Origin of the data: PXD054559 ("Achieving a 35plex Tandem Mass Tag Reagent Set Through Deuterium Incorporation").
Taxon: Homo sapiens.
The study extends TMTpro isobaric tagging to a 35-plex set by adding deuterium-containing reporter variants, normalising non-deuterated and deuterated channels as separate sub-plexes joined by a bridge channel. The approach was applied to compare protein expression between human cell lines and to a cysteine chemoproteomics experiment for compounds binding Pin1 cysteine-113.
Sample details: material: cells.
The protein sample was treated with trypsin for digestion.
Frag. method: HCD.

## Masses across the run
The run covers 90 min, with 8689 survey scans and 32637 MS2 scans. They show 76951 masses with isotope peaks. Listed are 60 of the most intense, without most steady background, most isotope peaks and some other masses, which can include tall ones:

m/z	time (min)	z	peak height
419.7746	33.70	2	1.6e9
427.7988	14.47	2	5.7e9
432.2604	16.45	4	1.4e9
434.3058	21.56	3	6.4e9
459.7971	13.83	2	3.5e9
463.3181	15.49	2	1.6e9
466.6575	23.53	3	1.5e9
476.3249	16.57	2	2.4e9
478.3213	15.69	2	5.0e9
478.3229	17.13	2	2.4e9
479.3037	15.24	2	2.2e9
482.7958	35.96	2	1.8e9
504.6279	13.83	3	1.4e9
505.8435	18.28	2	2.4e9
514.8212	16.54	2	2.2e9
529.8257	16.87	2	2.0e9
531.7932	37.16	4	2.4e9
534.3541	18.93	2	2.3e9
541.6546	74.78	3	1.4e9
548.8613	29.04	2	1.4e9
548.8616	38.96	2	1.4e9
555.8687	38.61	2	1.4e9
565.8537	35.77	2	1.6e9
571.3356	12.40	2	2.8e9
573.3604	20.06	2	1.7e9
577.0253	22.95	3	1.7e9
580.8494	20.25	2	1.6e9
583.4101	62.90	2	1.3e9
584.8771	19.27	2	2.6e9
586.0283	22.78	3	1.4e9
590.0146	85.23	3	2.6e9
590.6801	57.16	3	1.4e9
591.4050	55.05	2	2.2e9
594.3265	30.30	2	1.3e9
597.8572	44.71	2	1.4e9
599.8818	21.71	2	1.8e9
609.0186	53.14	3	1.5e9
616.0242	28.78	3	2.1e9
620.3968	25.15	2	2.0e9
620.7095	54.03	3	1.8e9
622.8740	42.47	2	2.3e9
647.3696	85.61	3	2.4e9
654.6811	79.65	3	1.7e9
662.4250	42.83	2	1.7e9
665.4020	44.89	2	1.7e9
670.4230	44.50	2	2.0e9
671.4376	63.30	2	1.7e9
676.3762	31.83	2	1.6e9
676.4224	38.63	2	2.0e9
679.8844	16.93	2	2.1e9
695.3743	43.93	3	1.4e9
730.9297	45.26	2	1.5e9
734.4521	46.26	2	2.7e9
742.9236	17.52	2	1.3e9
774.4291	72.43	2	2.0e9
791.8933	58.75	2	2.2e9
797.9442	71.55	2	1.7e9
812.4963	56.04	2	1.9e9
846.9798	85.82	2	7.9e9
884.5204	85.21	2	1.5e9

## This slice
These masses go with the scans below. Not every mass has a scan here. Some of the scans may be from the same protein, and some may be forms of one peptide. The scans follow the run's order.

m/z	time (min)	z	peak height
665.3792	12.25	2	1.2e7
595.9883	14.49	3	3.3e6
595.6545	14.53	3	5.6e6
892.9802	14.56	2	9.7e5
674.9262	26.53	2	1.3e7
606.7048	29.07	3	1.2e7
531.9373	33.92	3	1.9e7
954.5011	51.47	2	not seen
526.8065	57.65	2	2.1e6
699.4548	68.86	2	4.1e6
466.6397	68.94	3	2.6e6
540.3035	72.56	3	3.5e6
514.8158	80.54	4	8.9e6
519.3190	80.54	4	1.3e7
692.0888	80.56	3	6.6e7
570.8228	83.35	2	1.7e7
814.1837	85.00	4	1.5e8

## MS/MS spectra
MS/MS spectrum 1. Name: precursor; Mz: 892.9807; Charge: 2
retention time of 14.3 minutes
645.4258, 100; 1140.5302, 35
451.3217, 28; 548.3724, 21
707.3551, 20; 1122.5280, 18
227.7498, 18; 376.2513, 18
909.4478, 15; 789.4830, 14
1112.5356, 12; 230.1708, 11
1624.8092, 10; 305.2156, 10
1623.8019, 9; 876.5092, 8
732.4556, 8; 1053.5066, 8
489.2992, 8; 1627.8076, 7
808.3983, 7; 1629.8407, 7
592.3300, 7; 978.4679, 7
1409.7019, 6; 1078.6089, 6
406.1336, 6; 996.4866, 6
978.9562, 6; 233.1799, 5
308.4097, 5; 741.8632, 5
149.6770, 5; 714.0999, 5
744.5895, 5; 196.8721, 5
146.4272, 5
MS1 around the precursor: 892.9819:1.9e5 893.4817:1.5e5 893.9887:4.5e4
Rank 1: (+304.21)-ASEDTTSGSPPK(+304.21)
Posterior probability: 0.99
From: Apoptosis inhibitor 5 (API5, Q9BZZ5)
Ion assignments: 451.3217 = y1; 548.3724 = y2; 645.4258 = y3; 732.4556 = y4; 789.4830 = y5; 876.5092 = y6; 1078.6089 = y8; 1409.7019 = y11; 376.2513 = b1; 592.3300 = b3; 707.3551 = b4; 808.3983 = b5; 909.4478 = b6; 996.4866 = b7; 1053.5066 = b8; 1140.5302 = b9; 978.4679 = b7-18; 1122.5280 = b9-18; 1112.5356 = a9; 305.2156 = whole tag

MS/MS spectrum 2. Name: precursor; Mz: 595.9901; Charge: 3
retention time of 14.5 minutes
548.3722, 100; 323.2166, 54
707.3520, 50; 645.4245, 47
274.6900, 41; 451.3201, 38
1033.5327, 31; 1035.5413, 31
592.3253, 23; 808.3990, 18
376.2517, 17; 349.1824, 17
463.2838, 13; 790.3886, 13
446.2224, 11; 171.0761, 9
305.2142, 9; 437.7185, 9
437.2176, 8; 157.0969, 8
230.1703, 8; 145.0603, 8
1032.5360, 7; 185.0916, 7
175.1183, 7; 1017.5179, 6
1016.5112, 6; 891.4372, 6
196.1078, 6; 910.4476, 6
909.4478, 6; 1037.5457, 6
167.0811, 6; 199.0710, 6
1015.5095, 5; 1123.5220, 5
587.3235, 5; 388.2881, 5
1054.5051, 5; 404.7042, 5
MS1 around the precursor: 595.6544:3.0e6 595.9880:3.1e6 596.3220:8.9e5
Rank 1: (+304.21)-ASEDTTSGSPPK(+304.21) picked at isotope +1
Posterior probability: 0.99
From: Apoptosis inhibitor 5 (API5, Q9BZZ5)
Ion assignments: 451.3201 = y1; 548.3722 = y2; 274.6900 = y2^2; 645.4245 = y3; 323.2166 = y3^2; 376.2517 = b1; 463.2838 = b2; 592.3253 = b3; 707.3520 = b4; 808.3990 = b5; 909.4478 = b6; 790.3886 = b5-18; 891.4372 = b6-18; 145.0603 = internal SG; 157.0969 = internal SP-28; 167.0811 = internal SP-18; 185.0916 = internal SP; 305.2142 = whole tag; 910.4476 = b6+i

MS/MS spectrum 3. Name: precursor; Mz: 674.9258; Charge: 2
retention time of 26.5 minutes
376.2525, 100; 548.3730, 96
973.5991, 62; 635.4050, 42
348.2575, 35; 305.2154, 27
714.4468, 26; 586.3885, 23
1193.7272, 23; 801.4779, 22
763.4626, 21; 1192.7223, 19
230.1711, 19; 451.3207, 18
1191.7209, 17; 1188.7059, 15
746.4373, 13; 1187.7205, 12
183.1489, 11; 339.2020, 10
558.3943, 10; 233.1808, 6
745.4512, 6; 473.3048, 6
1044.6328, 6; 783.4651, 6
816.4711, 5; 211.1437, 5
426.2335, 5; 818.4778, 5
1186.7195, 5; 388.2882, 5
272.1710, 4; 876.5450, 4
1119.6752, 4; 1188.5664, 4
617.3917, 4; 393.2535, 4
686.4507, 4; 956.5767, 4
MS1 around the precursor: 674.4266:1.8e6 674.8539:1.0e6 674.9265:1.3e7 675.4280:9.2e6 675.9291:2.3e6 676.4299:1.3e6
Rank 1: (+304.21)-APIQSPK(+304.21)
Posterior probability: 0.99
From: Zinc finger ZZ-type and EF-hand domain-containing protein 1 (ZZEF1, O43149)
Ion assignments: 451.3207 = y1; 548.3730 = y2; 635.4050 = y3; 763.4626 = y4; 876.5450 = y5; 973.5991 = y6; 376.2525 = b1; 473.3048 = b2; 586.3885 = b3; 714.4468 = b4; 801.4779 = b5; 617.3917 = y3-18; 745.4512 = y4-18; 746.4373 = y4-17; 956.5767 = y6-17; 783.4651 = b5-18; 348.2575 = a1; 558.3943 = a3; 686.4507 = a4; 183.1489 = internal PI-28; 211.1437 = internal PI; 339.2020 = internal PIQ; 426.2335 = internal PIQS; 305.2154 = whole tag

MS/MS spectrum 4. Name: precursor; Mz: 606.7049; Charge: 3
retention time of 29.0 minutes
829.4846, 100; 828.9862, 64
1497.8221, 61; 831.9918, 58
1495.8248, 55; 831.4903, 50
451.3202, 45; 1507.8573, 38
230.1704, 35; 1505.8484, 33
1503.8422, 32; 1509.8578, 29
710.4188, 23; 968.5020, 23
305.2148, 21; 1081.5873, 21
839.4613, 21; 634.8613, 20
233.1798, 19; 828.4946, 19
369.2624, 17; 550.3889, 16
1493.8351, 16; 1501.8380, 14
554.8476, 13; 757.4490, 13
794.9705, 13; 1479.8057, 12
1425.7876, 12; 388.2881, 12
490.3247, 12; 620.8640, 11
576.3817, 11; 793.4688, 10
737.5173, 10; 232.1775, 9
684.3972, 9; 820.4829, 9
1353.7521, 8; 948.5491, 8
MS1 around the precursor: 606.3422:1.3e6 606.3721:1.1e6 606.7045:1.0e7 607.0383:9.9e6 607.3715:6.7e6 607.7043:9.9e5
Rank 1: (+304.21)-K(+304.21)IEEC(+57.02)VK(+304.21)
Posterior probability: 0.99
From: Large ribosomal subunit protein mL66 (MRPS18A, Q9NVS2)
Ion assignments: 451.3202 = y1; 550.3889 = y2; 710.4188 = y3; 839.4613 = y4; 968.5020 = y5; 1081.5873 = y6; 737.5173 = b1; 369.2624 = b1^2; 490.3247 = b3^2; 554.8476 = b4^2; 634.8613 = b5^2; 684.3972 = b6^2; 305.2148 = whole tag

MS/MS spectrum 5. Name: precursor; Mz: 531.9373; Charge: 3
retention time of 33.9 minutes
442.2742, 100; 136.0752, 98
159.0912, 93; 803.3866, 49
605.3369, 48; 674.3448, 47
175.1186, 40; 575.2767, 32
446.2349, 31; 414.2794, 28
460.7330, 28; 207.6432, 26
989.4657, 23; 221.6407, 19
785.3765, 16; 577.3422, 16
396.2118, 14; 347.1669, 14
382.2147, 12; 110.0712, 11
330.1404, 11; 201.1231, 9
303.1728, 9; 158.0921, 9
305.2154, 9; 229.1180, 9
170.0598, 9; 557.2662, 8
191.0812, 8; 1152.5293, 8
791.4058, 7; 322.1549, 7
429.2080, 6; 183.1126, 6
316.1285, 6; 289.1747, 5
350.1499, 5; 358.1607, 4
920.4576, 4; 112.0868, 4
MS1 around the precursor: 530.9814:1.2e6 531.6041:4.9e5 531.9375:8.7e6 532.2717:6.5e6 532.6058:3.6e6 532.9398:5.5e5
Rank 1: (+304.21)-HYWEVEVGDR
Posterior probability: 0.99
From: E3 ubiquitin-protein ligase TRIM11 (TRIM11, Q96F44) (or a close relative)
Ion assignments: 175.1186 = y1; 347.1669 = y3; 446.2349 = y4; 575.2767 = y5; 674.3448 = y6; 803.3866 = y7; 989.4657 = y8; 1152.5293 = y9; 442.2742 = b1; 221.6407 = b1^2; 605.3369 = b2; 303.1728 = b2^2; 791.4058 = b3; 396.2118 = b3^2; 920.4576 = b4; 460.7330 = b4^2; 158.0921 = y1-17; 330.1404 = y3-17; 429.2080 = y4-17; 557.2662 = y5-18; 785.3765 = y7-18; 414.2794 = a1; 577.3422 = a2; 201.1231 = internal EV-28; 229.1180 = internal EV; 316.1285 = internal WE; 322.1549 = internal YW-28; 350.1499 = internal YW; 358.1607 = internal EVE; 110.0712 = H immonium; 112.0868 = R-17 immonium; 136.0752 = Y immonium; 159.0912 = W immonium; 305.2154 = whole tag

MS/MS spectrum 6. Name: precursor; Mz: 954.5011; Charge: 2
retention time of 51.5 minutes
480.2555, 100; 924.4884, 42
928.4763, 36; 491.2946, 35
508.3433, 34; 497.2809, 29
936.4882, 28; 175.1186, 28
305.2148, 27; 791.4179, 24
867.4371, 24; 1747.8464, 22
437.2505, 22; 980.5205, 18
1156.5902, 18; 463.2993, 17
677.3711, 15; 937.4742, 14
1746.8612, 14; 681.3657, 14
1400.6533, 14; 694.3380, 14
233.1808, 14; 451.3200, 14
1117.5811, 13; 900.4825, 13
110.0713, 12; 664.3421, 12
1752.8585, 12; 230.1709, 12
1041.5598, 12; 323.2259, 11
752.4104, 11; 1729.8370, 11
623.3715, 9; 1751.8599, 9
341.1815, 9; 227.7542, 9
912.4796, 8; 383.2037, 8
Rank 1: (+304.21)-WWNHIDEDGK(+304.21)
Posterior probability: 0.99
From: Golgi apparatus membrane protein TVP23 homolog B (TVP23B, Q9NYZ1) (or a close relative)
Ion assignments: 451.3200 = y1; 508.3433 = y2; 623.3715 = y3; 752.4104 = y4; 867.4371 = y5; 980.5205 = y6; 1117.5811 = y7; 491.2946 = b1; 677.3711 = b2; 791.4179 = b3; 928.4763 = b4; 1041.5598 = b5; 1156.5902 = b6; 1400.6533 = b8; 463.2993 = a1; 900.4825 = a4; 110.0713 = H immonium; 305.2148 = whole tag

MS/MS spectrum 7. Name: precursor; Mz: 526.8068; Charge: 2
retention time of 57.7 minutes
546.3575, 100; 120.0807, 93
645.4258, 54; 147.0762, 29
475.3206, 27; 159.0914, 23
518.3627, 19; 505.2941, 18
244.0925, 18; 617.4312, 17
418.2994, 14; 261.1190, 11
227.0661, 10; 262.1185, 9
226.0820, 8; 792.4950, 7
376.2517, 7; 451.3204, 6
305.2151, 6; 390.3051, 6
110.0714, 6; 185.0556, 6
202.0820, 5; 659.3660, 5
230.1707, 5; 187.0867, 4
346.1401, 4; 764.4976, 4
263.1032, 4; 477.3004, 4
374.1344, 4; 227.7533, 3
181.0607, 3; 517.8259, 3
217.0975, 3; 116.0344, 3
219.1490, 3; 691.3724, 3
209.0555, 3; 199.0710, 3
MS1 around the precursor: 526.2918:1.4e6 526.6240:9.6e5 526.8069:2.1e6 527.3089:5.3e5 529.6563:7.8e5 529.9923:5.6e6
Rank 1: (+304.21)-LGAVFNQ
Posterior probability: 0.98
From: Splicing factor 3B subunit 3 (SF3B3, Q15393)
Ion assignments: 147.0762 = y1; 261.1190 = y2; 418.2994 = b1; 475.3206 = b2; 546.3575 = b3; 645.4258 = b4; 792.4950 = b5; 244.0925 = y2-17; 390.3051 = a1; 518.3627 = a3; 617.4312 = a4; 764.4976 = a5; 262.1185 = internal FN; 120.0807 = F immonium; 305.2151 = whole tag

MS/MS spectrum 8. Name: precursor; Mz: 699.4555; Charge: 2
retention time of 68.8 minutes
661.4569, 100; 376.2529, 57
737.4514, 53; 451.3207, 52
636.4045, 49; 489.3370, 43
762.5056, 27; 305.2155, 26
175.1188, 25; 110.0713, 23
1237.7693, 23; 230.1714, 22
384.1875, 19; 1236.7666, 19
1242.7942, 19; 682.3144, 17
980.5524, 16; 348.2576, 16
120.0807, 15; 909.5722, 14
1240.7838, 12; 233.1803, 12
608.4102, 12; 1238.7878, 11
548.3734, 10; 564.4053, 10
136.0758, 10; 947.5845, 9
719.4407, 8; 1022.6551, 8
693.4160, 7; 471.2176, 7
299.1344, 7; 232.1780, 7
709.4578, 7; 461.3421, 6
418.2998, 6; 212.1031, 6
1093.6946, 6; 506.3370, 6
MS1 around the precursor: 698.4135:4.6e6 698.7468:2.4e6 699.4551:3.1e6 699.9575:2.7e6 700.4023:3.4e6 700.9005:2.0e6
Rank 1: (+304.21)-ALFTPLK(+304.21)
Posterior probability: 0.99
From: Protein transport protein Sec23A (SEC23A, Q15436)
Ion assignments: 451.3207 = y1; 564.4053 = y2; 661.4569 = y3; 762.5056 = y4; 909.5722 = y5; 1022.6551 = y6; 376.2529 = b1; 489.3370 = b2; 636.4045 = b3; 737.4514 = b4; 947.5845 = b6; 719.4407 = b4-18; 348.2576 = a1; 461.3421 = a2; 608.4102 = a3; 709.4578 = a4; 120.0807 = F immonium; 305.2155 = whole tag

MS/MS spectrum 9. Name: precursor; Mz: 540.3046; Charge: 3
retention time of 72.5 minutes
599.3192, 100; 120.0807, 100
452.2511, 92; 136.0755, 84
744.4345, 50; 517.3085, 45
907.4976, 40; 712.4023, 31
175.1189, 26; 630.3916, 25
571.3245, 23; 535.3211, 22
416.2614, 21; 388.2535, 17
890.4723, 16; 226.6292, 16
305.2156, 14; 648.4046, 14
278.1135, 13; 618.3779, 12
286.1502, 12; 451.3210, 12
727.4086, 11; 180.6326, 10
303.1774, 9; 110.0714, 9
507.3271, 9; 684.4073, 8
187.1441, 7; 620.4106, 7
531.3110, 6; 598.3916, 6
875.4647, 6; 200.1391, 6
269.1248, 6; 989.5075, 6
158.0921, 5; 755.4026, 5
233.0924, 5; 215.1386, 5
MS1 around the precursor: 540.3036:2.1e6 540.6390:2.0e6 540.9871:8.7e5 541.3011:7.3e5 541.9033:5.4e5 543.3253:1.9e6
Rank 1: (+304.21)-M(+15.99)FLYNLTLQR
Posterior probability: 0.99
From: Splicing factor 3B subunit 3 (SF3B3, Q15393)
Ion assignments: 175.1189 = y1; 303.1774 = y2; 416.2614 = y3; 517.3085 = y4; 630.3916 = y5; 744.4345 = y6; 907.4976 = y7; 452.2511 = b1; 599.3192 = b2; 712.4023 = b3; 875.4647 = b4; 989.5075 = b5; 158.0921 = y1-17; 286.1502 = y2-17; 727.4086 = y6-17; 890.4723 = y7-17; 535.3211 = b2-64; 648.4046 = b3-64; 571.3245 = a2; 684.4073 = a3; 187.1441 = internal LT-28; 215.1386 = internal LT; 278.1135 = internal YN; 120.0807 = F immonium; 136.0755 = Y immonium; 305.2156 = whole tag

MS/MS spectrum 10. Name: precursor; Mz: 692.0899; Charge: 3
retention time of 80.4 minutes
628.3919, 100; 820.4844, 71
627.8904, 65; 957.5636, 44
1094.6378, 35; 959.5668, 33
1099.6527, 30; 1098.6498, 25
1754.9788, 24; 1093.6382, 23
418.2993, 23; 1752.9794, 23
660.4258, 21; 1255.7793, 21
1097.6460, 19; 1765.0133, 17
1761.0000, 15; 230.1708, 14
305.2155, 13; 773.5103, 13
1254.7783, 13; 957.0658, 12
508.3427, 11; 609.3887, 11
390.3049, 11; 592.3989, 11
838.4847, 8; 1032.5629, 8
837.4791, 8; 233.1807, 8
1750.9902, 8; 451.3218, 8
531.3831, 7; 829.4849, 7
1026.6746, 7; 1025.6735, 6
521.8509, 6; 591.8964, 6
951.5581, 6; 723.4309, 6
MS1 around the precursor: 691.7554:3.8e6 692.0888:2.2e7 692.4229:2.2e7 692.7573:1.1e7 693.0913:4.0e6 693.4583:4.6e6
Rank 1: (+304.21)-ILELLRPDPNTGK(+304.21)
Posterior probability: 0.99
From: Splicing factor 3B subunit 3 (SF3B3, Q15393)
Ion assignments: 451.3218 = y1; 508.3427 = y2; 609.3887 = y3; 723.4309 = y4; 820.4844 = y5; 1032.5629 = y7; 418.2993 = b1; 531.3831 = b2; 660.4258 = b3; 773.5103 = b4; 521.8509 = b6^2; 1254.7783 = b8; 627.8904 = b8^2; 1025.6735 = b6-17; 390.3049 = a1; 305.2155 = whole tag; 628.3919 = b8^2+i; 1026.6746 = b6-17+i

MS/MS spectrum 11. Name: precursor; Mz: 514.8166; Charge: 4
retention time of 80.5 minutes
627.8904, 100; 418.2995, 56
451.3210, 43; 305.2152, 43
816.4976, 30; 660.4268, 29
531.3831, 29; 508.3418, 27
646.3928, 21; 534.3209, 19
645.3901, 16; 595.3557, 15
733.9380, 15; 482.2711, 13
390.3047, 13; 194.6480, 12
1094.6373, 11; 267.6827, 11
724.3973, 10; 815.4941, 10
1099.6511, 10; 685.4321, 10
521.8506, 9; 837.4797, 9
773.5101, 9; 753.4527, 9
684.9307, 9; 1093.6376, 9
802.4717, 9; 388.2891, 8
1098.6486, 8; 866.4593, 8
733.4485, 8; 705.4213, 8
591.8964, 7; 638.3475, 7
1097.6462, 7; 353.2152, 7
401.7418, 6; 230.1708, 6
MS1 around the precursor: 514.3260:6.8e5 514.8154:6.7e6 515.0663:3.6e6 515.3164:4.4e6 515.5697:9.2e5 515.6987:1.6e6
Relative to scan 10, the neutral mass is about 18.01 Da lighter. The peaks in common include scan 10's b1, b2, b3, b4, b6^2, b8^2, y1 and y2. Shifted by that mass: scan 10's y4 to 705.4213, y5 to 802.4717.
Rank 1: (+304.21)-ILELLRPDPNT(-18.01)GK(+304.21)
Posterior probability: 0.90
From: Splicing factor 3B subunit 3 (SF3B3, Q15393)
Ion assignments: 451.3210 = y1; 508.3418 = y2; 705.4213 = y4; 353.2152 = y4^2; 802.4717 = y5; 401.7418 = y5^2; 418.2995 = b1; 531.3831 = b2; 660.4268 = b3; 773.5101 = b4; 521.8506 = b6^2; 627.8904 = b8^2; 390.3047 = a1; 482.2711 = internal LRPD; 305.2152 = whole tag

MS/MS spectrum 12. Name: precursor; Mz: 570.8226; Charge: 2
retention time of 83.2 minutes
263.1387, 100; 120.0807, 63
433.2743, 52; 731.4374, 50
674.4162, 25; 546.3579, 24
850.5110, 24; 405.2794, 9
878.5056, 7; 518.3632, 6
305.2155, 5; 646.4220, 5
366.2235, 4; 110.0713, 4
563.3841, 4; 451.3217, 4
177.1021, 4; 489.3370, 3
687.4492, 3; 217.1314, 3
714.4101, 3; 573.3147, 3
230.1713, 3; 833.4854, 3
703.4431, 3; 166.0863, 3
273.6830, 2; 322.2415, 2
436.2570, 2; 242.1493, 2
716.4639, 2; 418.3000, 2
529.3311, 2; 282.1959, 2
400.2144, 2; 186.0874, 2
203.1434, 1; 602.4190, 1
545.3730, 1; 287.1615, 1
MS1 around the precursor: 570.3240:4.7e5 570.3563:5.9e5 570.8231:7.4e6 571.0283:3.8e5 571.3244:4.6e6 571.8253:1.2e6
Rank 1: (+304.21)-QLQGFPF
Posterior probability: 0.99
From: U2 small nuclear ribonucleoprotein B'' (SNRPB2, P08579)
Ion assignments: 166.0863 = y1; 263.1387 = y2; 433.2743 = b1; 546.3579 = b2; 674.4162 = b3; 731.4374 = b4; 878.5056 = b5; 529.3311 = b2-17; 714.4101 = b4-17; 405.2794 = a1; 518.3632 = a2; 646.4220 = a3; 703.4431 = a4; 850.5110 = a5; 186.0874 = internal QG; 242.1493 = internal LQ; 120.0807 = F immonium; 305.2155 = whole tag

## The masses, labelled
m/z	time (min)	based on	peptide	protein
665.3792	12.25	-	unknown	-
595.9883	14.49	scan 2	(+304.21)-ASEDTTSGSPPK(+304.21) picked at isotope +1	API5
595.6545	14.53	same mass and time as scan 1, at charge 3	(+304.21)-ASEDTTSGSPPK(+304.21)	API5
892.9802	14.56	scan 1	(+304.21)-ASEDTTSGSPPK(+304.21)	API5
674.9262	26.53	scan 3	(+304.21)-APIQSPK(+304.21)	ZZEF1
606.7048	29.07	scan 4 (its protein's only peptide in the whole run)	(+304.21)-K(+304.21)IEEC(+57.02)VK(+304.21)	MRPS18A (rests on one peptide)
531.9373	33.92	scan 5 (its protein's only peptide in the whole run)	(+304.21)-HYWEVEVGDR	TRIM11 (or a close relative) (rests on one peptide)
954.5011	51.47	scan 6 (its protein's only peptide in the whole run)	(+304.21)-WWNHIDEDGK(+304.21)	TVP23B (or a close relative) (rests on one peptide)
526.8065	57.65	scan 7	(+304.21)-LGAVFNQ	SF3B3
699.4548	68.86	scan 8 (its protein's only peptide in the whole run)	(+304.21)-ALFTPLK(+304.21)	SEC23A (rests on one peptide)
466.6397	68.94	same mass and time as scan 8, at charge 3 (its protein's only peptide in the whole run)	(+304.21)-ALFTPLK(+304.21)	SEC23A (rests on one peptide)
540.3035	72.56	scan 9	(+304.21)-M(+15.99)FLYNLTLQR	SF3B3
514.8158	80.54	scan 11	(+304.21)-ILELLRPDPNT(-18.01)GK(+304.21)	SF3B3
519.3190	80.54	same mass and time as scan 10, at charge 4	(+304.21)-ILELLRPDPNTGK(+304.21)	SF3B3
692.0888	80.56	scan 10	(+304.21)-ILELLRPDPNTGK(+304.21)	SF3B3
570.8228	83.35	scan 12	(+304.21)-QLQGFPF	SNRPB2
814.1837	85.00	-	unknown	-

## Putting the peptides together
- Scans 7, 9, 10 and 11: 3 peptides of Splicing factor 3B subunit 3 (SF3B3, Q15393). These scans cover residues 1-10, 37-49 and 770-776 of its 1217 residues.